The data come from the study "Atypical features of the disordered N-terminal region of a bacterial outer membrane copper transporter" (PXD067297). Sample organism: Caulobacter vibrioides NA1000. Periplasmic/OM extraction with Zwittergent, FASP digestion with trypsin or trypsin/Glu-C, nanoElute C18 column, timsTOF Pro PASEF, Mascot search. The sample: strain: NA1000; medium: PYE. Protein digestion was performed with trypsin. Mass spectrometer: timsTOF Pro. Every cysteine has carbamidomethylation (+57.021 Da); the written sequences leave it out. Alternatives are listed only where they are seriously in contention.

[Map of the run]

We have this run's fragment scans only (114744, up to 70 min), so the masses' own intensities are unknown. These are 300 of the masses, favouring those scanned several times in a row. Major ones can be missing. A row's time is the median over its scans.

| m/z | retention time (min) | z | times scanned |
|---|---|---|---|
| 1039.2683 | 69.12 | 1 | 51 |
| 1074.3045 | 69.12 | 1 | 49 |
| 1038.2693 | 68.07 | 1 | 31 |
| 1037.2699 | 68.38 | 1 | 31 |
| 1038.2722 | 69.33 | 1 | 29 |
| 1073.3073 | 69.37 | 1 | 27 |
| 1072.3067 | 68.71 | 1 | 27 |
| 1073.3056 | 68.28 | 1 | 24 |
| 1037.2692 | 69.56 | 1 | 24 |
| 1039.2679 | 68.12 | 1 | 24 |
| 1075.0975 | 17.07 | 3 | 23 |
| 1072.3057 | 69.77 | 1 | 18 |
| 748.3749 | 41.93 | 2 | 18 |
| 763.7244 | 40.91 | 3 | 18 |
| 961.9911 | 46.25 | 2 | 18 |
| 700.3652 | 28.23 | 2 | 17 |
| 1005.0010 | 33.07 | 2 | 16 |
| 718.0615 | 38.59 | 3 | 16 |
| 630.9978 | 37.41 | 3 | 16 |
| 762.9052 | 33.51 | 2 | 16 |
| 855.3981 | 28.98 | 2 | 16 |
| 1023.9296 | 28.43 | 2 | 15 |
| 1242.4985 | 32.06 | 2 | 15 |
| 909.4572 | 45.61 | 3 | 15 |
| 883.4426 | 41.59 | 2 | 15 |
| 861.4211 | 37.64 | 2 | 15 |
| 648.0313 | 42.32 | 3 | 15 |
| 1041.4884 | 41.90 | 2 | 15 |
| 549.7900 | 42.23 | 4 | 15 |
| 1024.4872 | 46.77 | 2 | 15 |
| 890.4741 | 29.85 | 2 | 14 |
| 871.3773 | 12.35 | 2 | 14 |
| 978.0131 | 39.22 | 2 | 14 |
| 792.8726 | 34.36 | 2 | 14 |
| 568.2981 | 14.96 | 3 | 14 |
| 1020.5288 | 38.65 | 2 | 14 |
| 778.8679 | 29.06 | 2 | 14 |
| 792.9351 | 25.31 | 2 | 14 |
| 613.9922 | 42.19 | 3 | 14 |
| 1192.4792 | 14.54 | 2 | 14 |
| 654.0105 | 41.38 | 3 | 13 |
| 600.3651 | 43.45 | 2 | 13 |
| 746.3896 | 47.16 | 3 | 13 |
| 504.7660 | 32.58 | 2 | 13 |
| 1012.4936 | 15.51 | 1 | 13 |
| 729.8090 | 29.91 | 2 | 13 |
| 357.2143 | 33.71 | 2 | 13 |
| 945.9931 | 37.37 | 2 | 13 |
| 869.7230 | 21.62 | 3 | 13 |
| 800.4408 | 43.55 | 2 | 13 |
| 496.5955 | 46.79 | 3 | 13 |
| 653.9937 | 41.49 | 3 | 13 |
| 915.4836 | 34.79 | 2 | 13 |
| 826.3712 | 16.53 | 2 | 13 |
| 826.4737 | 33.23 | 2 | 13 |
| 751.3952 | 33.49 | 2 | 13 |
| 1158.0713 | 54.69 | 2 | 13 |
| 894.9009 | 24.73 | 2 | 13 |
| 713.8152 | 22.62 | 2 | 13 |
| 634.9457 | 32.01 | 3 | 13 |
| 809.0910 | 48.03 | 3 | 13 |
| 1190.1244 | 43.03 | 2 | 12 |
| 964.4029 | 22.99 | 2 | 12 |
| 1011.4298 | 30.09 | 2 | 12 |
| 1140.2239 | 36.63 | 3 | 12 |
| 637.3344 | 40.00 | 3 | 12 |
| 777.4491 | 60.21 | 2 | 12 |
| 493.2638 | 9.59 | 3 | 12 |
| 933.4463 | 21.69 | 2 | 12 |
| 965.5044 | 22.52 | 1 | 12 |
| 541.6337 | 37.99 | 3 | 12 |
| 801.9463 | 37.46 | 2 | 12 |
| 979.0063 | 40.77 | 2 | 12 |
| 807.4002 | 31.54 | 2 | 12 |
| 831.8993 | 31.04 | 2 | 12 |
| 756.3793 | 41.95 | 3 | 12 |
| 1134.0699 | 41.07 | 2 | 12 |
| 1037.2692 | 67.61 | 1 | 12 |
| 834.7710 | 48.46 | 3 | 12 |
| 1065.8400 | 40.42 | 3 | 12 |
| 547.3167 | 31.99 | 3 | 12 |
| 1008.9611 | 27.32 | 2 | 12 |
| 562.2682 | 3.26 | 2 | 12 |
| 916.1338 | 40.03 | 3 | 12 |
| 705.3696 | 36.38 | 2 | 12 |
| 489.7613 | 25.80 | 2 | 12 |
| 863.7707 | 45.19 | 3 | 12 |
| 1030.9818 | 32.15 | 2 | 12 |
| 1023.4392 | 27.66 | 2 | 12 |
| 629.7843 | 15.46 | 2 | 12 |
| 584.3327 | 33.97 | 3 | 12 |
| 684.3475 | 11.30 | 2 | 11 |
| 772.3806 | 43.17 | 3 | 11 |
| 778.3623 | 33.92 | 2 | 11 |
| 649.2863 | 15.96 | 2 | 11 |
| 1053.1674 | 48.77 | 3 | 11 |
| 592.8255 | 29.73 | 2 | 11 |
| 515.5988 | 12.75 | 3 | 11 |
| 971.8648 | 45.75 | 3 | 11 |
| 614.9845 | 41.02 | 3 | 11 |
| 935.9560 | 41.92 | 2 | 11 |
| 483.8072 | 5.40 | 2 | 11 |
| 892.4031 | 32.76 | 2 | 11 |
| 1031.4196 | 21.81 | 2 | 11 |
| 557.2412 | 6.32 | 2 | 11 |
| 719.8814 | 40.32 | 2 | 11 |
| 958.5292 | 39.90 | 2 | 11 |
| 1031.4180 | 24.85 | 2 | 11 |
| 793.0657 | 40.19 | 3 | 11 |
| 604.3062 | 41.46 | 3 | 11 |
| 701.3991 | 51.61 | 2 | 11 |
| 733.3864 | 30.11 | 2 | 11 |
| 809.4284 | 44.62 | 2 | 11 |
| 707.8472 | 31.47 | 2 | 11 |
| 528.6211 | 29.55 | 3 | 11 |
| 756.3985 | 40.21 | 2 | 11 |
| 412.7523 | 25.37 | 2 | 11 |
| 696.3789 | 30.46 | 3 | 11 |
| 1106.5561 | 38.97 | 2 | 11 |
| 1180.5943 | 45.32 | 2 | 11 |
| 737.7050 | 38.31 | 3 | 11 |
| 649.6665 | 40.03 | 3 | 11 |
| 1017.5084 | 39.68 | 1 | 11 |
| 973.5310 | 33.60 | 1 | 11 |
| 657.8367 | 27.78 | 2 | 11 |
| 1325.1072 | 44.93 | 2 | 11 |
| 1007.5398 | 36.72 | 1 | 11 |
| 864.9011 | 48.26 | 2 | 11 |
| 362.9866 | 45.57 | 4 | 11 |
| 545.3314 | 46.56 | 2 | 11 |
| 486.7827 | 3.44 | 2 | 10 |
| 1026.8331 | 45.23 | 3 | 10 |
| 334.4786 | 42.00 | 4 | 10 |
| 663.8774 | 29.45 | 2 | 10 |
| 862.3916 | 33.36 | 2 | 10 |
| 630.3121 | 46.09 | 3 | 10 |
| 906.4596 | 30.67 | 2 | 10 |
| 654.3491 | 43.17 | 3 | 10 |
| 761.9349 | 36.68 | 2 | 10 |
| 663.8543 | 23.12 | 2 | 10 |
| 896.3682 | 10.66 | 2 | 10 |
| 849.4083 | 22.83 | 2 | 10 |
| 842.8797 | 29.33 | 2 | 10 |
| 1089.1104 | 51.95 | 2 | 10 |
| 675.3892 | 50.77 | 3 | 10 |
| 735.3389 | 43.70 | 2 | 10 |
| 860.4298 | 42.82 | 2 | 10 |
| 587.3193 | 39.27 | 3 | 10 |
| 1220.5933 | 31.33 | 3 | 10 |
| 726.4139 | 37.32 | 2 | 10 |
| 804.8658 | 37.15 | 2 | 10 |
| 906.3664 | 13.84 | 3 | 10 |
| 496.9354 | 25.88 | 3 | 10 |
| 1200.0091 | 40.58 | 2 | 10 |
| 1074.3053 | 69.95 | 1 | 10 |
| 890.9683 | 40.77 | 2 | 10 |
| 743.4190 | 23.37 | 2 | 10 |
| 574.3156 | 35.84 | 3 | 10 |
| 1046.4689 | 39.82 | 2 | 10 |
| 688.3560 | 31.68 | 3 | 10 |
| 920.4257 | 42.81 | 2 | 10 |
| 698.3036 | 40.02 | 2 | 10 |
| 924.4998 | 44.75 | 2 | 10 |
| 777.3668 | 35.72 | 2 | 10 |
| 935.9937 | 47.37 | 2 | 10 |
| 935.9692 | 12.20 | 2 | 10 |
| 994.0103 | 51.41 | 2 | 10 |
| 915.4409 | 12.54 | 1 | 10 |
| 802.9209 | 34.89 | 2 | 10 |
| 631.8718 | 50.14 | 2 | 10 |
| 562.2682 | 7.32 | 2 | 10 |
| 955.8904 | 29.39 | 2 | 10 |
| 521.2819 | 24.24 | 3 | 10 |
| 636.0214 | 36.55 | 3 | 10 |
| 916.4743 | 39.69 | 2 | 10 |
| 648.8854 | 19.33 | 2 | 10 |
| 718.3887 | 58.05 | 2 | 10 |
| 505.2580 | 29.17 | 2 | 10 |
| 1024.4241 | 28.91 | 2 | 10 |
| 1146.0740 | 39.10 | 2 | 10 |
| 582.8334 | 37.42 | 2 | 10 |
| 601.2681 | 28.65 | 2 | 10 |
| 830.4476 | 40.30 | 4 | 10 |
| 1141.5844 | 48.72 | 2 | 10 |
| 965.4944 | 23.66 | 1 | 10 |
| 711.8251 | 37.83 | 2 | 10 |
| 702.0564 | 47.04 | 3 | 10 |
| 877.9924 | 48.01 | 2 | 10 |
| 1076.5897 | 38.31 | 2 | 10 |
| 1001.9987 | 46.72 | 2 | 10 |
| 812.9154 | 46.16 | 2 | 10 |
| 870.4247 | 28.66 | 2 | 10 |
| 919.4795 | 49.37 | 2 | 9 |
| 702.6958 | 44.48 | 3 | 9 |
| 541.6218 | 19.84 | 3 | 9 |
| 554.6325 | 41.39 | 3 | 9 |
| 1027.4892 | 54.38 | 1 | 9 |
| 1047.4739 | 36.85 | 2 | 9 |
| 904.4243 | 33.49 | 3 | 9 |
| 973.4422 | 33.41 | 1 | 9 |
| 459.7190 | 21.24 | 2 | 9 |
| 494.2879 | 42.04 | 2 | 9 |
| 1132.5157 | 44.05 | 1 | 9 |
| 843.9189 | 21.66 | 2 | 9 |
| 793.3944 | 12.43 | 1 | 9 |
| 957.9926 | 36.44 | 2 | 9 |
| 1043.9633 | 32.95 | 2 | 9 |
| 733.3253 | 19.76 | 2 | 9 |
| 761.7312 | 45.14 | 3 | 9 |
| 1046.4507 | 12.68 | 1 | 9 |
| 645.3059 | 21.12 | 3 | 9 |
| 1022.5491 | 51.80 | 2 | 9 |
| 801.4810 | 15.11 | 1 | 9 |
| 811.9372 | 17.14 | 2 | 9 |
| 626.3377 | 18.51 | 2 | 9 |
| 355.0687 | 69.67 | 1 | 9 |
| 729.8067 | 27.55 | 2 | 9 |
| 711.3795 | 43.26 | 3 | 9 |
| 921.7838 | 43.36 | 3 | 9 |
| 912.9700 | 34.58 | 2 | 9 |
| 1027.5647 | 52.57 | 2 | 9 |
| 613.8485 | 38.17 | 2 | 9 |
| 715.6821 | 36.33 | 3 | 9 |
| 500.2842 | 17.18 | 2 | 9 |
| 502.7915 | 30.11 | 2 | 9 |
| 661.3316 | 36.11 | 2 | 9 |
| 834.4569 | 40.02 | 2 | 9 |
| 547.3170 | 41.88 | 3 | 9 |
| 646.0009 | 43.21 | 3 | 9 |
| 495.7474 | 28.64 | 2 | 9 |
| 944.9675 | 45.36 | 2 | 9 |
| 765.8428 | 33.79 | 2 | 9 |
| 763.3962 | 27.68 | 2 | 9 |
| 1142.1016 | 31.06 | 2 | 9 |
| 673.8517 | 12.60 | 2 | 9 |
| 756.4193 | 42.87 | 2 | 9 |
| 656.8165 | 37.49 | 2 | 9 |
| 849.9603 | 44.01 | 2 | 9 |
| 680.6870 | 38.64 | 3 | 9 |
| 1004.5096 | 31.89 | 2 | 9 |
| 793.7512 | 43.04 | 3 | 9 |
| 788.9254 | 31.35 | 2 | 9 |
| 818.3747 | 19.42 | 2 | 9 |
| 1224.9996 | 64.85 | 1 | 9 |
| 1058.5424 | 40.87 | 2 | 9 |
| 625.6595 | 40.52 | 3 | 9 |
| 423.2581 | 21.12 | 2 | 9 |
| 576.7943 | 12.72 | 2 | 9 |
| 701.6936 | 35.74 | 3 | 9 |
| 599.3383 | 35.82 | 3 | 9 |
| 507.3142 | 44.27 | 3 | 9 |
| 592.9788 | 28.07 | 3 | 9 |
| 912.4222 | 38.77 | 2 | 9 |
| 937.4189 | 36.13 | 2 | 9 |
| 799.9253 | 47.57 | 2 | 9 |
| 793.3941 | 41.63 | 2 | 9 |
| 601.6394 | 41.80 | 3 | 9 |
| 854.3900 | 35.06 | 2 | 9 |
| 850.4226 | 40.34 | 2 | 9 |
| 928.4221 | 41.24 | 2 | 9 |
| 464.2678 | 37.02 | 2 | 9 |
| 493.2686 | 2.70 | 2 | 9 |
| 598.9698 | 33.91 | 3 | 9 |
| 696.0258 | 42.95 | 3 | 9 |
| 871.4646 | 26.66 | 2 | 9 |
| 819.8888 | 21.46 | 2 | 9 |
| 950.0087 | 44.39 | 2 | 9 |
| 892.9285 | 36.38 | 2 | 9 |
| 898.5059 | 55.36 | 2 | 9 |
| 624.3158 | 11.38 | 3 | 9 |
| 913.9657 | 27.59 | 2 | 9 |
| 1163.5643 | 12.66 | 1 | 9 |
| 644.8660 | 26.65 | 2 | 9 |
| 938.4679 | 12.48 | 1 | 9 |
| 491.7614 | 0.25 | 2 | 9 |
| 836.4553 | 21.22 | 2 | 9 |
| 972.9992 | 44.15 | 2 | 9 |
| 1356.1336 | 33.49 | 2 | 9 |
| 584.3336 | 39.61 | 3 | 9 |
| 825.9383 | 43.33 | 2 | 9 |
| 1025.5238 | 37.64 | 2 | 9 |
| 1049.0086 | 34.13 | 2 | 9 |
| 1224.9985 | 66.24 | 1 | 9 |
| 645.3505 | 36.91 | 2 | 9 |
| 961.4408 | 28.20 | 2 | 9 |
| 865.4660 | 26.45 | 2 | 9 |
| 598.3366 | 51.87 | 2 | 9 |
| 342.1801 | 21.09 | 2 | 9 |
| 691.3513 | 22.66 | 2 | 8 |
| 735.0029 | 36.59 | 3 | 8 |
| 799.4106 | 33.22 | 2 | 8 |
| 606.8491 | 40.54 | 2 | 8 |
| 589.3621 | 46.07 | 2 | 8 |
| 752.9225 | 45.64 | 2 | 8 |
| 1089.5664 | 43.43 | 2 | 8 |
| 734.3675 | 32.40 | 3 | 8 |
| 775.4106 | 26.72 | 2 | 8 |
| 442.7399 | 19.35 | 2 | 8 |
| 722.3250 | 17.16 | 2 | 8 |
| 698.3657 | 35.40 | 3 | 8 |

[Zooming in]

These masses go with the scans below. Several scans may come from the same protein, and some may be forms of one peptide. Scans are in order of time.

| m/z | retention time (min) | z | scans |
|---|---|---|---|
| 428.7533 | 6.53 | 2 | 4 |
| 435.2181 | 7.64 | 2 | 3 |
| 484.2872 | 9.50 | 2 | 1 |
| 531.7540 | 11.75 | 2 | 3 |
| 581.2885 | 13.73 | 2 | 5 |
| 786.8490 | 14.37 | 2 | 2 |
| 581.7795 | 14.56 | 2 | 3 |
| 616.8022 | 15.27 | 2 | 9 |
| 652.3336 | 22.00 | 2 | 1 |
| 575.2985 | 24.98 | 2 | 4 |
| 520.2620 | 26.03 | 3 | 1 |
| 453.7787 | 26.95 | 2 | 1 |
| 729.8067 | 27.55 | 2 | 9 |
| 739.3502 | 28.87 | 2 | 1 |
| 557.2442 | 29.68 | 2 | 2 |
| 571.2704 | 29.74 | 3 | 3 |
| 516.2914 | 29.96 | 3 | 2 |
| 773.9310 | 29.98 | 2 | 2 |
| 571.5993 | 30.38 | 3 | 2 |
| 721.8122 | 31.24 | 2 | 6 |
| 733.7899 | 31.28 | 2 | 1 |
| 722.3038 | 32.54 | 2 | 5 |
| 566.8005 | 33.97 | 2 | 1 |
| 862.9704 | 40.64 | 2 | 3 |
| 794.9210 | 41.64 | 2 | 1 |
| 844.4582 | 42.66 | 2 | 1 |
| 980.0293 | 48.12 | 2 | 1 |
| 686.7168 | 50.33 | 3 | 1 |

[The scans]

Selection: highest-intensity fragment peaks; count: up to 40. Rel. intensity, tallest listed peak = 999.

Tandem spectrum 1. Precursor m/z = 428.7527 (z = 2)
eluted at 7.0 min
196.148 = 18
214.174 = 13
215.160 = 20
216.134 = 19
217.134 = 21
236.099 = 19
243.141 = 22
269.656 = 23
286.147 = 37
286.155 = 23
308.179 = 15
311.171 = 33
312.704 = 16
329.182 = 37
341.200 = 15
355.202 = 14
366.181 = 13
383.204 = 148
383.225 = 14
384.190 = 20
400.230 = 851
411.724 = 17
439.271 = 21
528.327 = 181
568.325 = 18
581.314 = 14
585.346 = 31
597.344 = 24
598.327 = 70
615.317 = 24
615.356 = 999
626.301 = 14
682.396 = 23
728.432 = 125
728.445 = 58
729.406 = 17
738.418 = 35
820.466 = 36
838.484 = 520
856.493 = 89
Interpreted peaks: 216.134 int(SK) | 286.147 y2-NH3+ | 308.179 y5++ | 311.171 b3-H2O+ | 329.182 b3+ | 383.204 y3-NH3+ | 400.230 y3+ | 439.271 b4-H2O+ | 528.327 y4+ | 597.344 y5-H2O+ | 598.327 y5-NH3+ | 615.356 y5+ | 682.396 b6+ | 728.445 y6+
Interpretation: QLSKPQR
Est. probability: 0.99
Alternative assignments: n/a
Source protein: UrcA family protein (CCNA_03906, A0A0H3IFN4)

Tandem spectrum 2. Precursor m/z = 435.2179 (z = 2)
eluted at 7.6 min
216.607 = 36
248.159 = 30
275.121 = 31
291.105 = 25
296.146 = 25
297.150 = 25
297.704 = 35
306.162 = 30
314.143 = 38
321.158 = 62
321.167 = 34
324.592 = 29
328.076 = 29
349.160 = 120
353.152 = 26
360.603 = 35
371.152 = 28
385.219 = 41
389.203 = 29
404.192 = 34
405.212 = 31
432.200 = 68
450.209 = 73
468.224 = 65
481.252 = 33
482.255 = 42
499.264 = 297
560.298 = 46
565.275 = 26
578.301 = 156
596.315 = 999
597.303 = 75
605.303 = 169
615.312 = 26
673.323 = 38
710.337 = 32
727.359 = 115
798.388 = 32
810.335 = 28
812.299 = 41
Interpreted peaks: 248.159 y2+ | 349.160 int(PGGH) | 385.219 y3+ | 450.209 int(PGGHT) | 481.252 y5-H2O+ | 499.264 y5+ | 578.301 y6-H2O+ | 596.315 y6+ | 710.337 y7-NH3+ | 727.359 y7+ | 798.388 y8+
Interpretation: AAMPGGHTK
Est. probability: 0.99
Alternative assignments: n/a
Source protein: RNA-binding protein ProXp-ala (CCNA_00110, A0A0H3C2S2)

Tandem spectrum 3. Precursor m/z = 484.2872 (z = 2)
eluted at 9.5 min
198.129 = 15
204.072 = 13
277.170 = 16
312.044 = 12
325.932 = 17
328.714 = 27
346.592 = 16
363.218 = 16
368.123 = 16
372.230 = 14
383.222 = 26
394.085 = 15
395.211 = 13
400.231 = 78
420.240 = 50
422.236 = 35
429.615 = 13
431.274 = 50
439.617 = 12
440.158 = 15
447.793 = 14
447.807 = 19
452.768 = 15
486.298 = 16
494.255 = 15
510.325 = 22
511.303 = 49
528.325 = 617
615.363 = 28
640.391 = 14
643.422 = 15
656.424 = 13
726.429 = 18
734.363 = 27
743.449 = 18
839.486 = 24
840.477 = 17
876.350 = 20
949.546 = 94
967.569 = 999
Interpreted peaks: 328.714 y5++ | 372.230 y6++ | 422.236 b4-H2O+ | 431.274 y3+ | 511.303 y4-NH3+ | 528.325 y4+ | 656.424 y5+ | 726.429 y6-NH3+ | 743.449 y6+ | 967.569 precursor+
Interpretation: (-17.03)-QLSKPQRK
Est. probability: 0.99
Alternative assignments: n/a
Source protein: UrcA family protein (CCNA_03906, A0A0H3IFN4)

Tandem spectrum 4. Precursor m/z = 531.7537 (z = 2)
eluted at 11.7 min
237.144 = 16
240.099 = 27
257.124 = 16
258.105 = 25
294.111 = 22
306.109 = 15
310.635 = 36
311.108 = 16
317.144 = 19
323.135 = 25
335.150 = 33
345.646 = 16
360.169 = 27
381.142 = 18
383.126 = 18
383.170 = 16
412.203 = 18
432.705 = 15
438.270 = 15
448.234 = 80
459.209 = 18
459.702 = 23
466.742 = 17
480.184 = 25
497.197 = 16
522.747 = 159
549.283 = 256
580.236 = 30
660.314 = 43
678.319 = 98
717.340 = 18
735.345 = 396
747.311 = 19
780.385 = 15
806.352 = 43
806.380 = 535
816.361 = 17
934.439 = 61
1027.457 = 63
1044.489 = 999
Interpreted peaks: 240.099 b2-NH3+ | 257.124 b2+ | 335.150 y2+ | 448.234 y3+ | 459.209 y8-NH3++ | 497.197 b5-NH3+ | 522.747 precursor-H2O++ | 549.283 y4+ | 660.314 y5-H2O+ | 678.319 y5+ | 717.340 y6-H2O+ | 735.345 y6+ | 806.380 y7+ | 934.439 y8+
Interpretation: QQAGETLCR
Est. probability: 0.90
Alternative assignments: QQAGETICR, 0.10
The I/L forms fit the peaks equally well.
Source protein: UrcA family protein (CCNA_03906, A0A0H3IFN4)

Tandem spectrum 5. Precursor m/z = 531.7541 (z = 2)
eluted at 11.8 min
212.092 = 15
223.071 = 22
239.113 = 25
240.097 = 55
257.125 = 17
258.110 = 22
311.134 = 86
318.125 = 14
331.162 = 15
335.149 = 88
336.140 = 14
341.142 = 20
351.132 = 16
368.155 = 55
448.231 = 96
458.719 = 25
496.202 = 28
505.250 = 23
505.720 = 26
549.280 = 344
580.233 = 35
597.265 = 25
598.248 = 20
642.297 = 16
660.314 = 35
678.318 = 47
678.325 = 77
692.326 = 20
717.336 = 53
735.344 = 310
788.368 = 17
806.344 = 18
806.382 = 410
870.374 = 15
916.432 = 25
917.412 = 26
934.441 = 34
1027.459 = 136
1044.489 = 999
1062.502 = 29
Same precursor as scan 4 and at about the same time. The peaks in common include scan 4's b2+, y2+, y3+, y4+, y5+, y6+, y7+ and y8+.
Interpreted peaks: 239.113 b2-H2O+ | 240.097 b2-NH3+ | 257.125 b2+ | 258.110 int(AGE) | 311.134 b3-NH3+ | 318.125 y2-NH3+ | 335.149 y2+ | 368.155 b4-NH3+ | 448.231 y3+ | 458.719 y8-H2O++ | 549.280 y4+ | 597.265 b6-H2O+ | 598.248 b6-NH3+ | 660.314 y5-H2O+ | 678.325 y5+ | 717.336 y6-H2O+ | 735.344 y6+ | 788.368 y7-H2O+ | 806.382 y7+ | 870.374 b8-H2O+ | 916.432 y8-H2O+ | 917.412 y8-NH3+ | 934.441 y8+ | 1062.502 precursor+
Interpretation: QQAGETLCR
Est. probability: 0.90
Alternative assignments: QQAGETICR, 0.10
The I/L forms fit the peaks equally well.
Source protein: UrcA family protein (CCNA_03906, A0A0H3IFN4)

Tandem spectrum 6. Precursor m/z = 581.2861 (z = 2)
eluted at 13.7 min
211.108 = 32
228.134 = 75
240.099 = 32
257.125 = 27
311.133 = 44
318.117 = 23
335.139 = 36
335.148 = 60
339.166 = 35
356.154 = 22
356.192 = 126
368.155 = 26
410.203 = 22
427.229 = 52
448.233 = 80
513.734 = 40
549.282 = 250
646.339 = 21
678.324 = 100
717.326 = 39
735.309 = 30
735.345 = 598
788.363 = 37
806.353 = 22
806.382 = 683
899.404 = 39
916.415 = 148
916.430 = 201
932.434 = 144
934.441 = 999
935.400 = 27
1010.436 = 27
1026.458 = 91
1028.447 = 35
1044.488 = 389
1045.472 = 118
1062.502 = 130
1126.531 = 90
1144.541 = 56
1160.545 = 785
Relative to scan 5, the neutral mass is about 99.06 Da heavier. The peaks in common include scan 5's y2+, y3+, y4+, y5+, y6+, y7+ and y8+. Shifted by that mass: that scan's b2+ to 356.192 (b3+ here).
Interpreted peaks: 211.108 b2-NH3+ | 228.134 b2+ | 257.125 int(QQ) | 335.148 y2+ | 339.166 b3-NH3+ | 356.192 b3+ | 410.203 b4-NH3+ | 427.229 b4+ | 448.233 y3+ | 549.282 y4+ | 678.324 y5+ | 735.345 y6+ | 806.382 y7+ | 916.430 y8-H2O+ | 934.441 y8+ | 1044.488 y9-H2O+ | 1045.472 y9-NH3+ | 1062.502 y9+
Interpretation: VQQAGETLCR
Est. probability: 0.80
Alternative assignments: VQQAGETICR, 0.20
The I/L forms fit the peaks equally well.
Source protein: UrcA family protein (CCNA_03906, A0A0H3IFN4)

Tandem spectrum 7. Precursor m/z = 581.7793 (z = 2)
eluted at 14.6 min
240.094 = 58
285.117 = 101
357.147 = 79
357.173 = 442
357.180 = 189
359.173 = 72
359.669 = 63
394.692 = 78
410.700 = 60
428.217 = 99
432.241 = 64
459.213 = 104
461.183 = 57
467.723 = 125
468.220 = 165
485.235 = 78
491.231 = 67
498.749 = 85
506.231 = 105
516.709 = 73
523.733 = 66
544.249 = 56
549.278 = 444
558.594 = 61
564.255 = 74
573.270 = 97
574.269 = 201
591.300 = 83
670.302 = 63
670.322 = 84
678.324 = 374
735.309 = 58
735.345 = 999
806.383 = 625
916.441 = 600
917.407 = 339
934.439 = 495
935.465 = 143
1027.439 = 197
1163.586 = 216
Compared with scan 5, the neutral mass is about 100.05 Da heavier. Shared peaks include that scan's y4+, y5+, y6+, y7+ and y8+. Moved by the same mass: scan 5's b2+ to 357.180 (b3+ here).
Interpreted peaks: 357.180 b3+ | 359.173 y6-H2O++ | 359.669 y6-NH3++ | 394.692 y7-H2O++ | 428.217 b4+ | 459.213 y8-NH3++ | 467.723 y8++ | 485.235 b5+ | 523.733 y9-NH3++ | 549.278 y4+ | 573.270 precursor-NH3++ | 678.324 y5+ | 735.345 y6+ | 806.383 y7+ | 916.441 y8-H2O+ | 917.407 y8-NH3+ | 934.439 y8+
Interpretation: VQ(+0.98)QAGETLCR
Est. probability: 0.85
Alternative assignments: VQ(+0.98)QAGETICR, 0.10
The I/L forms fit the peaks equally well.
Source protein: UrcA family protein (CCNA_03906, A0A0H3IFN4)

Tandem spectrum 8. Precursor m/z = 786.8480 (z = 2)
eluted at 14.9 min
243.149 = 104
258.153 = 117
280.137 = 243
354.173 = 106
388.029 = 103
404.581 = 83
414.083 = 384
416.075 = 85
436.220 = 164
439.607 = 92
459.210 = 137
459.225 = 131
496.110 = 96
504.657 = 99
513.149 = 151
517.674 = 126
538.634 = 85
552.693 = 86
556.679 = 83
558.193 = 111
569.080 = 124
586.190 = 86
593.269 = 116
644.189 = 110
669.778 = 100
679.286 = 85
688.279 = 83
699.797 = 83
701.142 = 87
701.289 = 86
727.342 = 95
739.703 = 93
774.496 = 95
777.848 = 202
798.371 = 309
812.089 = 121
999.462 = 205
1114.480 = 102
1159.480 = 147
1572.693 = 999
Interpreted peaks: 354.173 b4-H2O+ | 436.220 y4+ | 459.225 b5+ | 688.279 b8+ | 699.797 y14-H2O++ | 727.342 y6+ | 777.848 precursor-H2O++ | 798.371 y7+ | 999.462 y10+ | 1114.480 y11+ | 1572.693 precursor+
Interpretation: GVTNSDGGSATW(+3.99)SSSR
Est. probability: 0.40
Alternative assignments: n/a
Source protein: Zn-dependent protease family protein (CCNA_00311, A0A0H3C495), if the peptide is right

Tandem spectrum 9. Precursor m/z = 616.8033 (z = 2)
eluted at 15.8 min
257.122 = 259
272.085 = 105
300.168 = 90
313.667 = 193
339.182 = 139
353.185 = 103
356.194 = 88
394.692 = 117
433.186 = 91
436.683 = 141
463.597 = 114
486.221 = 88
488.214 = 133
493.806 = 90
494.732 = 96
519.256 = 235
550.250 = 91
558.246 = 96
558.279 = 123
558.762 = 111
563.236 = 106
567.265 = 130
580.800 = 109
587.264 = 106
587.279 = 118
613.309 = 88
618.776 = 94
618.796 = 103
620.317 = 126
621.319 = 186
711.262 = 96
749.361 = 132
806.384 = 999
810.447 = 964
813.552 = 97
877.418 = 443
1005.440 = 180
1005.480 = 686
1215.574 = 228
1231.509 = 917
Interpreted peaks: 257.122 int(QAG) | 356.194 b3+ | 394.692 y7-H2O++ | 494.732 y9-NH3++ | 558.762 y10-NH3++ | 567.265 y10++ | 620.317 y5+ | 749.361 y6+ | 806.384 y7+ | 877.418 y8+ | 1005.480 y9+
Interpretation: VQQAGETLCRA
Est. probability: 0.90
Alternative assignments: VQQAGETICRA, 0.10
The I/L forms fit the peaks equally well.
Source protein: UrcA family protein (CCNA_03906, A0A0H3IFN4)

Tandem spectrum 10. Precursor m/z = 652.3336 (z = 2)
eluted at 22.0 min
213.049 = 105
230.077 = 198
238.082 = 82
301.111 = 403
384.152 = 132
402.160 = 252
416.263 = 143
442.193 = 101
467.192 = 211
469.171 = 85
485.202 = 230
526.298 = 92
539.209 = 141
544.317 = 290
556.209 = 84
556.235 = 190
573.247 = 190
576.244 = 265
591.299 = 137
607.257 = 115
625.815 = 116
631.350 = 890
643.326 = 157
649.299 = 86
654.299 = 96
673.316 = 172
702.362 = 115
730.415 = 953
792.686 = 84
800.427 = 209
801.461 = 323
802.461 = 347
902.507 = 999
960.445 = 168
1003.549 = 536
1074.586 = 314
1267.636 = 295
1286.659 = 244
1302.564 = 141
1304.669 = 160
Interpreted peaks: 213.049 b2-NH3+ | 230.077 b2+ | 301.111 b3+ | 384.152 b4-H2O+ | 402.160 b4+ | 416.263 y4+ | 485.202 b5-H2O+ | 544.317 y5+ | 556.235 b6-H2O+ | 631.350 y6+ | 643.326 precursor-H2O++ | 673.316 b7+ | 730.415 y7+ | 801.461 y8+ | 902.507 y9+ | 1003.549 y10+ | 1074.586 y11+
Interpretation: NDATTAVSQAGLR
Est. probability: 0.99
Alternative assignments: n/a
Source protein: RNA-binding protein ProXp-ala (CCNA_00110, A0A0H3C2S2)

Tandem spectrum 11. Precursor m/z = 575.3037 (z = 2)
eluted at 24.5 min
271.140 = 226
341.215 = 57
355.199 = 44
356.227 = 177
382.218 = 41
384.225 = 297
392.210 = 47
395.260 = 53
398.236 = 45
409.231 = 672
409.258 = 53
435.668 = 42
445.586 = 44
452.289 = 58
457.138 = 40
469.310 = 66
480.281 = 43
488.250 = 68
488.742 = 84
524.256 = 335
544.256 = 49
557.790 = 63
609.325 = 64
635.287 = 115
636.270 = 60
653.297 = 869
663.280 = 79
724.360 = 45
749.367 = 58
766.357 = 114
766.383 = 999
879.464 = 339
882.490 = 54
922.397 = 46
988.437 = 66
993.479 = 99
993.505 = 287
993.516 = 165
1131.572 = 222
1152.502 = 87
Interpreted peaks: 271.140 b3+ | 341.215 int(NLL) | 356.227 a4+ | 384.225 b4+ | 392.210 y3-NH3+ | 409.231 y3+ | 480.281 b5-NH3+ | 488.250 b9++ | 488.742 y8-NH3++ | 524.256 y4+ | 609.325 b6-NH3+ | 635.287 y5-H2O+ | 636.270 y5-NH3+ | 653.297 y5+ | 724.360 b7-NH3+ | 749.367 y6-NH3+ | 766.383 y6+ | 879.464 y7+ | 993.516 y8+
Interpretation: GVNLLEDPHR
Est. probability: 0.99
Alternative assignments: n/a
Source protein: Zn-dependent protease family protein (CCNA_00311, A0A0H3C495)

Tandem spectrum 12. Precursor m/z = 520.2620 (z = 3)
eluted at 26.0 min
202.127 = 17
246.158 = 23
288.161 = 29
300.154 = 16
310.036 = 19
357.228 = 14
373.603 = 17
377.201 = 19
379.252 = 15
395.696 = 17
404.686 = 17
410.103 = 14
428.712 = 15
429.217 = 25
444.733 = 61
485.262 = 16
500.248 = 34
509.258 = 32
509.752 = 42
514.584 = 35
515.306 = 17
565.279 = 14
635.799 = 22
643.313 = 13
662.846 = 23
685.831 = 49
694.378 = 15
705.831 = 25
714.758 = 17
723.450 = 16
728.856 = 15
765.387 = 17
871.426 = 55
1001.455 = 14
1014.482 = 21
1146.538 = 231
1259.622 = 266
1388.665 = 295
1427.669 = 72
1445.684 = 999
Interpreted peaks: 246.158 y2+ | 300.154 b3+ | 444.733 y7++ | 500.248 y8-H2O++ | 509.258 y8++ | 514.584 precursor-NH3+++ | 643.313 y5-NH3+ | 685.831 y11-H2O++ | 871.426 y7-NH3+ | 1146.538 y9+ | 1259.622 y10+ | 1388.665 y11+ | 1427.669 y12-H2O+ | 1445.684 y12+
Interpretation: LGELEEVEREEAR
Est. probability: 0.99
Alternative assignments: n/a
Source protein: Zn-dependent protease family protein (CCNA_00311, A0A0H3C495)

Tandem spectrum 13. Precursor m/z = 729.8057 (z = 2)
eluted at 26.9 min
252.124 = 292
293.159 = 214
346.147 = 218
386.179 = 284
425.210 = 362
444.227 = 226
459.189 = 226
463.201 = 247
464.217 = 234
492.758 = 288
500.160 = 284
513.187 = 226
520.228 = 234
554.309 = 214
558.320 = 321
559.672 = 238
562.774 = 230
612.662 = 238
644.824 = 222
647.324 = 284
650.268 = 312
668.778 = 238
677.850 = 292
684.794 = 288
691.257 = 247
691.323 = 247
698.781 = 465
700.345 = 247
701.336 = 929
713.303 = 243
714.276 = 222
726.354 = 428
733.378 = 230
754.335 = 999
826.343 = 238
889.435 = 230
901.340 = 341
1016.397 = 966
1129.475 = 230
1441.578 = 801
Interpreted peaks: 425.210 b4-H2O+ | 463.201 y3+ | 520.228 y4+ | 650.268 y5-NH3+ | 754.335 y6+ | 1016.397 y8+ | 1129.475 y9+
Interpretation: NNTLDM(+15.99)SFGQCR
Est. probability: 0.90
Alternative assignments: n/a
Source protein: UrcA family protein (CCNA_03906, A0A0H3IFN4)

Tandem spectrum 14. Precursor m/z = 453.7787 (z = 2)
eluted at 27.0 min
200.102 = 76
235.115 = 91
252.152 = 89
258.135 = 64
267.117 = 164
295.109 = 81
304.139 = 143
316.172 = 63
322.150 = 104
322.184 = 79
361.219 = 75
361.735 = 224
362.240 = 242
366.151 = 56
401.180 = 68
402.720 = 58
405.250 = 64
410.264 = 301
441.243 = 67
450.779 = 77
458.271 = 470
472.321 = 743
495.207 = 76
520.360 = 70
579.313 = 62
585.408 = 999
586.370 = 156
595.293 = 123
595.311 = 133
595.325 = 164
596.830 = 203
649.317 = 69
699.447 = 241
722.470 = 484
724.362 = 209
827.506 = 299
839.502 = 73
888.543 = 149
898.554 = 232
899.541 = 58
Interpreted peaks: 304.139 b3-H2O+ | 322.150 b3+ | 322.184 int(HIA) | 361.735 y6++ | 410.264 y7++ | 472.321 y4+ | 585.408 y5+ | 722.470 y6+
Interpretation: SPHIALLR
Est. probability: 0.99
Alternative assignments: n/a
Source protein: DUF1697 domain-containing protein (CCNA_02193, A0A0H3C982)

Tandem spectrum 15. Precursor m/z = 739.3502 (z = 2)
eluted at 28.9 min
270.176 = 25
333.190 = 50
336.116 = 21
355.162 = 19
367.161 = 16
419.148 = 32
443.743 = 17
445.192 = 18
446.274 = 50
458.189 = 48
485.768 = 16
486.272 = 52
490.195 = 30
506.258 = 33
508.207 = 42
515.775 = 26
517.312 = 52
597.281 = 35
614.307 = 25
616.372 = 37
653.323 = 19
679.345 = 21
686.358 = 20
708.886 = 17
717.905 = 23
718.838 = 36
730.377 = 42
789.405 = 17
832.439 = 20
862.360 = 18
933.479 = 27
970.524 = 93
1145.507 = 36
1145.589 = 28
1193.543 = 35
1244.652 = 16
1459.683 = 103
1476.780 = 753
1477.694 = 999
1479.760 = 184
Interpreted peaks: 333.190 y2+ | 458.189 b5+ | 653.323 y11++ | 832.439 y6+ | 933.479 y7+ | 1145.507 b11+ | 1477.694 precursor+
Interpretation: DGIGDSTLDRDWK
Est. probability: 0.90
Alternative assignments: n/a
Source protein: DUF1697 domain-containing protein (CCNA_02193, A0A0H3C982)
Probably co-isolated: AYGDTPEQVATLGR (2+, m/z 739.37): 446.274 y4+ | 508.207 b5+ | 517.312 y5+ | 862.360 b8+

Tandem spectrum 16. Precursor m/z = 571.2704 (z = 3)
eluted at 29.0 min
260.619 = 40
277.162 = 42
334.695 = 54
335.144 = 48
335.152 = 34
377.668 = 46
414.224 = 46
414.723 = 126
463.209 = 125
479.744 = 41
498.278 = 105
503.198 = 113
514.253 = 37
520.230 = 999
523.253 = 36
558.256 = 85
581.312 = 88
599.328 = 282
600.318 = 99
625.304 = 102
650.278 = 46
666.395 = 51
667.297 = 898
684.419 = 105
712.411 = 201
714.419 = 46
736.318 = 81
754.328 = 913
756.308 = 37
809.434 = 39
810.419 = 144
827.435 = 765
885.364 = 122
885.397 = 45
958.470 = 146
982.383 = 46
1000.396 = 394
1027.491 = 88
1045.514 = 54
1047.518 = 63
Against scan 13, the neutral mass is about 253.19 Da heavier. The peaks in common include that scan's y3+, y4+ and y6+.
Interpreted peaks: 260.619 y4++ | 335.152 y2+ | 377.668 y6++ | 414.224 b7++ | 463.209 y3+ | 479.744 b8++ | 498.278 b4+ | 503.198 y4-NH3+ | 514.253 b9-H2O++ | 520.230 y4+ | 523.253 b9++ | 581.312 b5-H2O+ | 599.328 b5+ | 625.304 b11++ | 650.278 y5-NH3+ | 667.297 y5+ | 684.419 a6+ | 712.411 b6+ | 736.318 y6-H2O+ | 754.328 y6+ | 809.434 b7-H2O+ | 810.419 b7-NH3+ | 827.435 b7+ | 885.364 y7+ | 958.470 b8+ | 982.383 y8-H2O+ | 1000.396 y8+ | 1027.491 b9-H2O+ | 1045.514 b9+
Interpretation: LRNNTLDMSFGQCR
Est. probability: 0.99
Alternative assignments: n/a
Source protein: UrcA family protein (CCNA_03906, A0A0H3IFN4)

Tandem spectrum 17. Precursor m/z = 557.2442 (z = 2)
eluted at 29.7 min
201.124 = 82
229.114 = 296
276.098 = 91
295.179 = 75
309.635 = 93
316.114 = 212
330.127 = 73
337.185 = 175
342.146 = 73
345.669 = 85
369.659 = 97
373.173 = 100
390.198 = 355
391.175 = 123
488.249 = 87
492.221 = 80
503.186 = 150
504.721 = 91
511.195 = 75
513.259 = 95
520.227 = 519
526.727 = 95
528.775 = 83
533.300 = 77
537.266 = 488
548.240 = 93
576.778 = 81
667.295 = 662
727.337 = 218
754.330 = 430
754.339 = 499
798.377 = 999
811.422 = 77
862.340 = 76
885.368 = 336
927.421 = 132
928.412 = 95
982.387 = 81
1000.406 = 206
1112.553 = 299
Compared with scan 16, this peptide measures about 598.32 Da lighter. Shared peaks include that scan's y4+, y5+, y6+, y7+ and y8+. Moved by the same mass: that scan's b7+ to 229.114 (b2+ here).
Interpreted peaks: 201.124 a2+ | 229.114 b2+ | 342.146 b3-H2O+ | 520.227 y4+ | 548.240 precursor-H2O++ | 667.295 y5+ | 754.330 y6+ | 885.368 y7+ | 982.387 y8-H2O+ | 1000.406 y8+
Interpretation: LDMSFGQCR
Est. probability: 0.99
Alternative assignments: n/a
Source protein: UrcA family protein (CCNA_03906, A0A0H3IFN4)

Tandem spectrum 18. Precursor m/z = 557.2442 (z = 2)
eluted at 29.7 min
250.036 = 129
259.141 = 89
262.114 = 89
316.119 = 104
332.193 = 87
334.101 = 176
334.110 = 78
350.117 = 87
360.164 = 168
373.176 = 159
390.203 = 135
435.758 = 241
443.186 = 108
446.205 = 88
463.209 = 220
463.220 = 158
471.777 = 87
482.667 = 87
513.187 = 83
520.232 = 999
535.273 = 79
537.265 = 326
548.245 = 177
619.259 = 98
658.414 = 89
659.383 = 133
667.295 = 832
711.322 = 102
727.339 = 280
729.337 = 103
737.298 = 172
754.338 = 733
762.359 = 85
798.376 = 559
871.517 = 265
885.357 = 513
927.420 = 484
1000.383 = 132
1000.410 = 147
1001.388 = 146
Same precursor as scan 17 and at about the same time. The peaks in common include that scan's y4+, y5+, y6+, y7+ and y8+.
Interpreted peaks: 334.110 int(DMS) | 360.164 b3+ | 443.186 y7++ | 463.209 y3+ | 520.232 y4+ | 548.245 precursor-H2O++ | 667.295 y5+ | 737.298 y6-NH3+ | 754.338 y6+ | 885.357 y7+ | 1000.410 y8+
Interpretation: LDMSFGQCR
Est. probability: 0.99
Alternative assignments: n/a
Source protein: UrcA family protein (CCNA_03906, A0A0H3IFN4)

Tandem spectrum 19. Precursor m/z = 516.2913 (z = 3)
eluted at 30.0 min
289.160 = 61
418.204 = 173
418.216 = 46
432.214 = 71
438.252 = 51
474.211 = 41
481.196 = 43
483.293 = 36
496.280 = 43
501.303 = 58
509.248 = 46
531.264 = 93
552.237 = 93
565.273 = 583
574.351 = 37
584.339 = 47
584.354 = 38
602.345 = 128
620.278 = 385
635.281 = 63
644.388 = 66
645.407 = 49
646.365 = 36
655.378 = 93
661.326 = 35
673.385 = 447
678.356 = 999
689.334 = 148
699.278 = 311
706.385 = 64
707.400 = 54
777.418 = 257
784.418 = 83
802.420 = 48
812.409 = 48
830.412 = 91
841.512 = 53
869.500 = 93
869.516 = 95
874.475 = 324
Interpreted peaks: 289.160 y2+ | 418.204 y3+ | 483.293 b5-H2O+ | 501.303 b5+ | 565.273 y4+ | 574.351 a6+ | 584.339 b6-H2O+ | 602.345 b6+ | 655.378 b7-H2O+ | 661.326 y5-NH3+ | 673.385 b7+ | 678.356 y5+ | 777.418 y6+ | 841.512 a9+ | 869.516 b9+ | 874.475 y7+
Interpretation: KIASTTAPVIFENR
Est. probability: 0.99
Alternative assignments: n/a
Source protein: Zn-dependent protease family protein (CCNA_00311, A0A0H3C495)

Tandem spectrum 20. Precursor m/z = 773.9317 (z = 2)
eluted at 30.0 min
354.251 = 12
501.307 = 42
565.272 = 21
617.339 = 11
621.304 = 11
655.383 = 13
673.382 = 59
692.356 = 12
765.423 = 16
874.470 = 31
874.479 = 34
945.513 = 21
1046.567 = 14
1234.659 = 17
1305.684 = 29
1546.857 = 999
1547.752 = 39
Same neutral mass as scan 19, at another charge and at about the same time. The peaks in common include that scan's b5+, b7+, y4+ and y7+.
Interpreted peaks: 501.307 b5+ | 565.272 y4+ | 655.383 b7-H2O+ | 673.382 b7+ | 765.423 precursor-NH3++ | 874.479 y7+ | 945.513 y8+ | 1046.567 y9+ | 1234.659 y11+ | 1305.684 y12+ | 1546.857 precursor+
Interpretation: KIASTTAPVIFENR
Est. probability: 0.90
Alternative assignments: n/a
Source protein: Zn-dependent protease family protein (CCNA_00311, A0A0H3C495)

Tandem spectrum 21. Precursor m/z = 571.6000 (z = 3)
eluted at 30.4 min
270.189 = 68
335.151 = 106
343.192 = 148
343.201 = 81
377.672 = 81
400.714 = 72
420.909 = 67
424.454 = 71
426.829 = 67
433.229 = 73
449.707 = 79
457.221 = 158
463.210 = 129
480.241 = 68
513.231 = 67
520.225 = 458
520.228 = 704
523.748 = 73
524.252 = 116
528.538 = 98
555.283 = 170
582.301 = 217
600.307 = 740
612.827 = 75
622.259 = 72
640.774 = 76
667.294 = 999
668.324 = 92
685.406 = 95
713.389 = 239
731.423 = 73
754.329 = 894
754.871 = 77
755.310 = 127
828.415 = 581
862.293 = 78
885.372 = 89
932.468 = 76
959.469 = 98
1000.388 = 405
Relative to scan 16, the neutral mass is about 0.99 Da heavier. Recurring here: that scan's y2+, y3+, y4+, y5+, y6+, y6++, y7+ and y8+. Shifted by that mass, divided by the ion's charge: that scan's b5+ to 600.307, b6+ to 713.389, b7+ to 828.415, b8+ to 959.469, b8++ to 480.241.
Interpreted peaks: 270.189 b2+ | 335.151 y2+ | 377.672 y6++ | 463.210 y3+ | 480.241 b8++ | 520.228 y4+ | 523.748 b9++ | 582.301 b5-H2O+ | 600.307 b5+ | 667.294 y5+ | 713.389 b6+ | 754.329 y6+ | 828.415 b7+ | 885.372 y7+ | 959.469 b8+ | 1000.388 y8+
Interpretation: LRNN(+0.98)TLDMSFGQCR
Est. probability: 0.50
Alternative assignments: LRN(+0.98)NTLDMSFGQCR, 0.45
Localization is not certain.
Source protein: UrcA family protein (CCNA_03906, A0A0H3IFN4)

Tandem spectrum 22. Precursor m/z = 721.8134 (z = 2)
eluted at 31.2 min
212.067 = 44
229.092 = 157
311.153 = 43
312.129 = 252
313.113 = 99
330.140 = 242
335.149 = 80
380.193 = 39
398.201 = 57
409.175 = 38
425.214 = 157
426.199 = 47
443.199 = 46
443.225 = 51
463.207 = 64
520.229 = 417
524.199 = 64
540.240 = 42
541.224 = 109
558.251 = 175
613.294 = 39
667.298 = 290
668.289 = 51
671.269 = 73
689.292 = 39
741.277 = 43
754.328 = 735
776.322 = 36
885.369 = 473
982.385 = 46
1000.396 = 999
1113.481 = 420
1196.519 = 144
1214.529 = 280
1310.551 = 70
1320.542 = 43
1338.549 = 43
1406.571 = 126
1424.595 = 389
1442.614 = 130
Relative to scan 13, this peptide measures about 15.98 Da lighter. The peaks in common include scan 13's y3+, y4+ and y6+. Moved by the same mass: scan 13's y8+ to 1000.396, y9+ to 1113.481.
Interpreted peaks: 212.067 b2-NH3+ | 229.092 b2+ | 312.129 b3-H2O+ | 313.113 b3-NH3+ | 330.140 b3+ | 335.149 y2+ | 425.214 b4-H2O+ | 426.199 b4-NH3+ | 443.225 b4+ | 463.207 y3+ | 520.229 y4+ | 540.240 b5-H2O+ | 541.224 b5-NH3+ | 558.251 b5+ | 667.298 y5+ | 689.292 b6+ | 754.328 y6+ | 776.322 b7+ | 885.369 y7+ | 982.385 y8-H2O+ | 1000.396 y8+ | 1113.481 y9+ | 1196.519 y10-H2O+ | 1214.529 y10+ | 1310.551 y11-H2O+ | 1442.614 precursor+
Interpretation: NNTLDMSFGQCR
Est. probability: 0.99
Alternative assignments: n/a
Source protein: UrcA family protein (CCNA_03906, A0A0H3IFN4)

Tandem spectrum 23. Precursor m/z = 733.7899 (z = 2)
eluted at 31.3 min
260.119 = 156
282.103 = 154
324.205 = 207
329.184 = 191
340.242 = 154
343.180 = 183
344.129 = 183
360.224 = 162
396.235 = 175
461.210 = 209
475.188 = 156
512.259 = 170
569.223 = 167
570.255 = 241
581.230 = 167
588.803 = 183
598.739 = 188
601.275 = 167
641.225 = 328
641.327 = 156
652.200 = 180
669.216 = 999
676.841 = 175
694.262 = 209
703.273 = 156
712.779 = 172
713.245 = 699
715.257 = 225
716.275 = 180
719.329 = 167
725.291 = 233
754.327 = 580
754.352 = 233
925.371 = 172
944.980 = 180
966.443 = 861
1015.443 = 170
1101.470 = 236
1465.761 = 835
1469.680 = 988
Interpreted peaks: no assignments
Interpretation: unidentified

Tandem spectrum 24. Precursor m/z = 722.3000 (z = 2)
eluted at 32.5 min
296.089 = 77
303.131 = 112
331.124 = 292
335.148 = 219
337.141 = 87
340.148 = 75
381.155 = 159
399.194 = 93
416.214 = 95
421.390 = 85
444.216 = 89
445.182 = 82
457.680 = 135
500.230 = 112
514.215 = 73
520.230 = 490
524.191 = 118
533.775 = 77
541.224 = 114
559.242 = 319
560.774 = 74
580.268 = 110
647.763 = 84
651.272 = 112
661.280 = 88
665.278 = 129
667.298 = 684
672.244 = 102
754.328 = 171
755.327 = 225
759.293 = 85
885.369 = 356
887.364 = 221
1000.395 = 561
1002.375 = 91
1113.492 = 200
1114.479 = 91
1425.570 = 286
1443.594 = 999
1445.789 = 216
Against scan 22, the neutral mass is about 0.97 Da heavier. The peaks in common include that scan's y2+, y4+, y5+, y6+, y7+, y8+ and y9+.
Interpreted peaks: 303.131 a3+ | 331.124 b3+ | 335.148 y2+ | 416.214 a4+ | 444.216 b4+ | 520.230 y4+ | 541.224 b5-H2O+ | 559.242 b5+ | 665.278 y11++ | 667.298 y5+ | 754.328 y6+ | 759.293 b7-H2O+ | 885.369 y7+ | 1000.395 y8+ | 1113.492 y9+ | 1443.594 precursor+
Interpretation: NN(+0.98)TLDMSFGQCR
Est. probability: 0.55
Alternative assignments: N(+0.98)NTLDMSFGQCR, 0.40
Localization is not certain.
Source protein: UrcA family protein (CCNA_03906, A0A0H3IFN4)

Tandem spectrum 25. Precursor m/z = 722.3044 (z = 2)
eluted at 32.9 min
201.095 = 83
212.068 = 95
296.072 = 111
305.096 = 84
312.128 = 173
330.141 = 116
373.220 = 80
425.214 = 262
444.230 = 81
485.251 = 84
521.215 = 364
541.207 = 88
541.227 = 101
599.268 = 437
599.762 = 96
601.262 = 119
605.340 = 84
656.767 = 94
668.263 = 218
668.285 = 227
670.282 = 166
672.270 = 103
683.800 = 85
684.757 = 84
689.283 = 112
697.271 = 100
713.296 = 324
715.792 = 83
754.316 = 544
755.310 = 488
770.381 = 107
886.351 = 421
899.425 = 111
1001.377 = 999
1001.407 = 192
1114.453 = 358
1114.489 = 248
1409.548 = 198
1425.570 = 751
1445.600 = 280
Relative to scan 22, this peptide measures about 0.98 Da heavier. Recurring here: scan 22's b3+ and b6+. Moved by the same mass: scan 22's y4+ to 521.215, y5+ to 668.285, y6+ to 755.310, y7+ to 886.351, y8+ to 1001.377.
Interpreted peaks: 201.095 a2+ | 212.068 b2-NH3+ | 312.128 b3-H2O+ | 330.141 b3+ | 425.214 b4-H2O+ | 521.215 y4+ | 541.227 b5-NH3+ | 656.767 y11-NH3++ | 668.285 y5+ | 672.270 b6-NH3+ | 689.283 b6+ | 713.296 precursor-H2O++ | 755.310 y6+ | 886.351 y7+ | 1001.377 y8+ | 1114.453 y9+
Interpretation: NNTLDMSFGQ(+0.98)CR
Est. probability: 0.90
Alternative assignments: n/a
Source protein: UrcA family protein (CCNA_03906, A0A0H3IFN4)

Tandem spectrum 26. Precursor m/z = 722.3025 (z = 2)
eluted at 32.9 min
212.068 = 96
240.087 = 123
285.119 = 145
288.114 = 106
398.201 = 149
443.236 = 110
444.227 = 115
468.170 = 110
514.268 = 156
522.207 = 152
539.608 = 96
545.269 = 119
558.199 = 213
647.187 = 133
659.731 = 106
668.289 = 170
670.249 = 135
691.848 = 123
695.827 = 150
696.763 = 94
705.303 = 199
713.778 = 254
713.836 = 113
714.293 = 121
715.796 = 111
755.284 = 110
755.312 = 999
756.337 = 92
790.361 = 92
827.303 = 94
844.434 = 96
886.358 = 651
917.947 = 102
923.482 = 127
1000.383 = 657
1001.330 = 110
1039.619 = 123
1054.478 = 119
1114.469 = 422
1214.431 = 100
Same precursor as scan 25 and at about the same time. Recurring here: scan 25's y5+, y6+, y7+ and y9+.
Interpreted peaks: 212.068 b2-NH3+ | 668.289 y5+ | 713.778 precursor-NH3++ | 755.312 y6+ | 886.358 y7+ | 1114.469 y9+
Interpretation: NNTLDMSFGQ(+0.98)CR
Est. probability: 0.75
Alternative assignments: n/a
Source protein: UrcA family protein (CCNA_03906, A0A0H3IFN4), if the peptide is right

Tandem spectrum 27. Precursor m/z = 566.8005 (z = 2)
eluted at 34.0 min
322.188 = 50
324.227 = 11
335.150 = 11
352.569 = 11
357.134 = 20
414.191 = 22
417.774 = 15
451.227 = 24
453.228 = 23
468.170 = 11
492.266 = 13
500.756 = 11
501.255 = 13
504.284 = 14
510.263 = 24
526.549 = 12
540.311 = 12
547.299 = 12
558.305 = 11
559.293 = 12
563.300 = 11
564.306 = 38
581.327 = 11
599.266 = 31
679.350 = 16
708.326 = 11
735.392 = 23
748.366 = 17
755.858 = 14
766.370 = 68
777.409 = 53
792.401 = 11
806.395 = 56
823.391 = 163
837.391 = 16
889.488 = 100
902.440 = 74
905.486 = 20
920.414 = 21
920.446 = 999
Interpreted peaks: 322.188 y2+ | 451.227 y3+ | 501.255 y9-H2O++ | 510.263 y9++ | 564.306 y4+ | 599.266 int(PGSDLE) | 679.350 y5+ | 748.366 y6-H2O+ | 766.370 y6+ | 823.391 y7+ | 902.440 y8-H2O+ | 920.446 y8+
Interpretation: LVPGSDLEFR
Est. probability: 0.99
Alternative assignments: n/a
Source protein: Zn-dependent protease family protein (CCNA_00311, A0A0H3C495)

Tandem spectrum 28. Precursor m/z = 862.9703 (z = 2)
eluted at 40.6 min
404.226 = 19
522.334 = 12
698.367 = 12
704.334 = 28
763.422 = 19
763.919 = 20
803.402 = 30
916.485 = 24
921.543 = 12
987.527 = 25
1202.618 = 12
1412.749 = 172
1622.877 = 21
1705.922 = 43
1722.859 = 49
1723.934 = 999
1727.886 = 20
Interpreted peaks: no assignments
Interpretation: none found
Several fragments fit a peptide of similar m/z: TPLPLSQAIVNADGTAR (2+, m/z 862.47): 404.226 y4+ | 704.334 y7+ | 803.402 y8+ | 916.485 y9+ | 921.543 b9+ | 987.527 y10+ | 1202.618 y12+ | 1412.749 y14+ | 1622.877 y16+

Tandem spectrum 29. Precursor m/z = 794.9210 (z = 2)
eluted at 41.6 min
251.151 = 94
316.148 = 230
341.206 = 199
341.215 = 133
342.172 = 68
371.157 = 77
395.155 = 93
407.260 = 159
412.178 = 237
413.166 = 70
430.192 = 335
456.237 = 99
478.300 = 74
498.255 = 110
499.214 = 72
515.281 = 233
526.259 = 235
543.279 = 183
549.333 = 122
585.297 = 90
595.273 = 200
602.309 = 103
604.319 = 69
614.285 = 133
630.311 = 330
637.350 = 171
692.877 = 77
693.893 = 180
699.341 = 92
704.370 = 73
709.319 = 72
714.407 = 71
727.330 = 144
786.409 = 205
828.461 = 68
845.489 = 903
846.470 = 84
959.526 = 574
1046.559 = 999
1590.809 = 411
Interpreted peaks: 316.148 b3+ | 341.215 int(LNL) | 407.260 y3+ | 412.178 b4-H2O+ | 413.166 b4-NH3+ | 430.192 b4+ | 478.300 y4+ | 515.281 y10-NH3++ | 526.259 b5-NH3+ | 543.279 b5+ | 549.333 y5+ | 602.309 a6+ | 630.311 b6+ | 637.350 y12++ | 693.893 y13++ | 727.330 b7-NH3+ | 786.409 precursor-NH3++ | 828.461 y8-NH3+ | 845.489 y8+ | 959.526 y9+ | 1046.559 y10+
Interpretation: SDLNLSNPAQAALFK
Est. probability: 0.99
Alternative assignments: n/a
Source protein: UrcA family protein (CCNA_03906, A0A0H3IFN4)

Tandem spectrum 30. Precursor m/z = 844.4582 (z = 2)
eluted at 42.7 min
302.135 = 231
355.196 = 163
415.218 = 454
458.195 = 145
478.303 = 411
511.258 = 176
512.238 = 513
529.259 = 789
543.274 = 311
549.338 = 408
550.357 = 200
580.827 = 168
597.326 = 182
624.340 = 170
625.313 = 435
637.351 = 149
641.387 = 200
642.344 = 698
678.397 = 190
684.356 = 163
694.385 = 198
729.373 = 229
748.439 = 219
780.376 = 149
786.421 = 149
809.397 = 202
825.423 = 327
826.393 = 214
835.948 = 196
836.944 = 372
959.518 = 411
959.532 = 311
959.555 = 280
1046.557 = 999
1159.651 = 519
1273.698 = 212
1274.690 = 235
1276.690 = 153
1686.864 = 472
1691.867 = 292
Relative to scan 29, the neutral mass is about 99.07 Da heavier. The peaks in common include scan 29's y4+, y5+, y9+, y10+ and y12++. Shifted by that mass: that scan's b3+ to 415.218 (b4+ here), b4+ to 529.259 (b5+ here), b5+ to 642.344 (b6+ here), b6+ to 729.373 (b7+ here).
Interpreted peaks: 302.135 b3+ | 415.218 b4+ | 478.303 y4+ | 511.258 b5-H2O+ | 512.238 b5-NH3+ | 529.259 b5+ | 549.338 y5+ | 624.340 b6-H2O+ | 625.313 b6-NH3+ | 637.351 y12++ | 642.344 b6+ | 729.373 b7+ | 748.439 y7+ | 786.421 y15-NH3++ | 825.423 b8-H2O+ | 826.393 b8-NH3+ | 835.948 precursor-NH3++ | 959.532 y9+ | 1046.557 y10+ | 1159.651 y11+ | 1273.698 y12+
Interpretation: VSDLNLSNPAQAALFK
Est. probability: 0.99
Alternative assignments: n/a
Source protein: UrcA family protein (CCNA_03906, A0A0H3IFN4)

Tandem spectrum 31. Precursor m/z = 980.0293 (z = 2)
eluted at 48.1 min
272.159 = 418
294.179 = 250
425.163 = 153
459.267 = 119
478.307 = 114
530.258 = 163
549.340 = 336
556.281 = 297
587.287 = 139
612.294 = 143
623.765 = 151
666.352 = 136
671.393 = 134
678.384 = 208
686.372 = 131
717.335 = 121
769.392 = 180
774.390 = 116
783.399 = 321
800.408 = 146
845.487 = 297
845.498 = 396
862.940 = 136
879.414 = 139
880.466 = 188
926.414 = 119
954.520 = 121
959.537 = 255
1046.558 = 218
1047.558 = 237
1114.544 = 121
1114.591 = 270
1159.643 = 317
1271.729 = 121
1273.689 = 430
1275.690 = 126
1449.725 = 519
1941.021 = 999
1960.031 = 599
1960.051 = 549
Against scan 30, the neutral mass is about 271.14 Da heavier. Shared peaks include scan 30's y4+, y5+, y9+, y10+, y11+ and y12+. Moved by the same mass: scan 30's b4+ to 686.372 (b7+ here), b5+ to 800.408 (b8+ here).
Interpreted peaks: 272.159 b3+ | 294.179 y2+ | 478.307 y4+ | 549.340 y5+ | 686.372 b7+ | 783.399 b8-NH3+ | 800.408 b8+ | 845.487 y8+ | 959.537 y9+ | 1046.558 y10+ | 1047.558 y10+ 13C | 1114.591 b11+ | 1159.643 y11+ | 1273.689 y12+
Interpretation: SIAVSDLNLSNPAQAALFK
Est. probability: 0.99
Alternative assignments: n/a
Source protein: UrcA family protein (CCNA_03906, A0A0H3IFN4)

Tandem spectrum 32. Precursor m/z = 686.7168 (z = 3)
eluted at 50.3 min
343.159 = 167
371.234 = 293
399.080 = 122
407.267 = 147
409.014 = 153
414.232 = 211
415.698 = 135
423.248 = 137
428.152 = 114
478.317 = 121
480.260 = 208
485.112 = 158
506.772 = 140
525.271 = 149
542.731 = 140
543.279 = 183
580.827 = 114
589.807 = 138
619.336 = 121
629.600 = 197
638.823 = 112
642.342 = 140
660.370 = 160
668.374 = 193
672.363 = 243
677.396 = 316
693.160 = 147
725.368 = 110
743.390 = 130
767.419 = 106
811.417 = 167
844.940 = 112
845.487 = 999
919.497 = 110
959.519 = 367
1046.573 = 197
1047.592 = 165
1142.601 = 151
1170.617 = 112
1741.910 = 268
Relative to scan 31, the neutral mass is about 99.08 Da heavier. Recurring here: that scan's y8+, y9+ and y10+. Moved by the same mass: that scan's b3+ to 371.234 (b4+ here).
Interpreted peaks: 343.159 int(DLN) | 371.234 b4+ | 407.267 y3+ | 423.248 y8++ | 480.260 y9++ | 660.370 y6-NH3+ | 672.363 b7+ | 677.396 y6+ | 767.419 b8-H2O+ | 845.487 y8+ | 959.519 y9+ | 1046.573 y10+ | 1142.601 y11-NH3+ | 1741.910 y17-NH3+
Interpretation: VSIAVSDLNLSNPAQAALFK
Est. probability: 0.90
Alternative assignments: n/a
Source protein: UrcA family protein (CCNA_03906, A0A0H3IFN4)

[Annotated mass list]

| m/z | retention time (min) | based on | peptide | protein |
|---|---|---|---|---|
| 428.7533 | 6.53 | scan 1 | QLSKPQR | UrcA family protein (A0A0H3IFN4) |
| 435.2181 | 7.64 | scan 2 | AAMPGGHTK | RNA-binding protein ProXp-ala (A0A0H3C2S2) |
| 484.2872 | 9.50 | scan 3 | (-17.03)-QLSKPQRK | UrcA family protein (A0A0H3IFN4) |
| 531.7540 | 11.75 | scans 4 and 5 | QQAGETLCR | UrcA family protein (A0A0H3IFN4) |
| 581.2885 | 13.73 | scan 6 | VQQAGETLCR (I or L uncertain) | UrcA family protein (A0A0H3IFN4) |
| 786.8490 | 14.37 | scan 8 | GVTNSDGGSATW(+3.99)SSSR (only a guess) | Zn-dependent protease family protein (A0A0H3C495), if the peptide is right |
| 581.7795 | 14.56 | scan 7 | VQ(+0.98)QAGETLCR | UrcA family protein (A0A0H3IFN4) |
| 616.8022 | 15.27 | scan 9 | VQQAGETLCRA | UrcA family protein (A0A0H3IFN4) |
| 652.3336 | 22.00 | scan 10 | NDATTAVSQAGLR | RNA-binding protein ProXp-ala (A0A0H3C2S2) |
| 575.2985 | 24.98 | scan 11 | GVNLLEDPHR | Zn-dependent protease family protein (A0A0H3C495) |
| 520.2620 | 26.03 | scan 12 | LGELEEVEREEAR | Zn-dependent protease family protein (A0A0H3C495) |
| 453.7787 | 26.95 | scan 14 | SPHIALLR | DUF1697 domain-containing protein (A0A0H3C982) |
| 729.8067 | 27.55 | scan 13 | NNTLDM(+15.99)SFGQCR | UrcA family protein (A0A0H3IFN4) |
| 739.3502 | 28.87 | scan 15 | DGIGDSTLDRDWK | DUF1697 domain-containing protein (A0A0H3C982) |
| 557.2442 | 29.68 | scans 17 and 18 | LDMSFGQCR | UrcA family protein (A0A0H3IFN4) |
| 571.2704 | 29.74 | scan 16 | LRNNTLDMSFGQCR | UrcA family protein (A0A0H3IFN4) |
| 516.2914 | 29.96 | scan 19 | KIASTTAPVIFENR | Zn-dependent protease family protein (A0A0H3C495) |
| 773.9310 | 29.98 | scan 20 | KIASTTAPVIFENR | Zn-dependent protease family protein (A0A0H3C495) |
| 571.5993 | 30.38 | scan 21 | LRNN(+0.98)TLDMSFGQCR (site uncertain) | UrcA family protein (A0A0H3IFN4) |
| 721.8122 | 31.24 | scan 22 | NNTLDMSFGQCR | UrcA family protein (A0A0H3IFN4) |
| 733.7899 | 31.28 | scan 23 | no label | - |
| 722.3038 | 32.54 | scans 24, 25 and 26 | NNTLDMSFGQ(+0.98)CR | UrcA family protein (A0A0H3IFN4) |
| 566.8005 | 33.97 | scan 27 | LVPGSDLEFR | Zn-dependent protease family protein (A0A0H3C495) |
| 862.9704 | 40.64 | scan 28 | no label | - |
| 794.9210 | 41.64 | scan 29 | SDLNLSNPAQAALFK | UrcA family protein (A0A0H3IFN4) |
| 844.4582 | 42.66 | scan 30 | VSDLNLSNPAQAALFK | UrcA family protein (A0A0H3IFN4) |
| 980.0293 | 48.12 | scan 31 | SIAVSDLNLSNPAQAALFK | UrcA family protein (A0A0H3IFN4) |
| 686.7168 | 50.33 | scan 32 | VSIAVSDLNLSNPAQAALFK | UrcA family protein (A0A0H3IFN4) |

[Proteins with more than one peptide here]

- Scans 1, 3, 4, 5, 6, 7, 9, 13, 16, 17, 18, 21, 22, 24, 25, 29, 30, 31 and 32: 12 peptides of UrcA family protein (CCNA_03906, A0A0H3IFN4). These scans cover residues 37-56, 59-69, 71-84 and 94-101 of its 117 residues. Scan 26 may belong here too.
- Scans 2 and 10: 2 peptides of RNA-binding protein ProXp-ala (CCNA_00110, A0A0H3C2S2). These scans cover residues 37-45 and 134-146 of its 168 residues.
- Scans 11, 12, 19, 20 and 27: 4 peptides of Zn-dependent protease family protein (CCNA_00311, A0A0H3C495). These scans cover residues 37-49, 223-236, 273-282 and 416-425 of its 443 residues. Scan 8 may belong here too.
- Scans 14 and 15: 2 peptides of DUF1697 domain-containing protein (CCNA_02193, A0A0H3C982). These scans cover residues 2-9 and 140-152 of its 177 residues.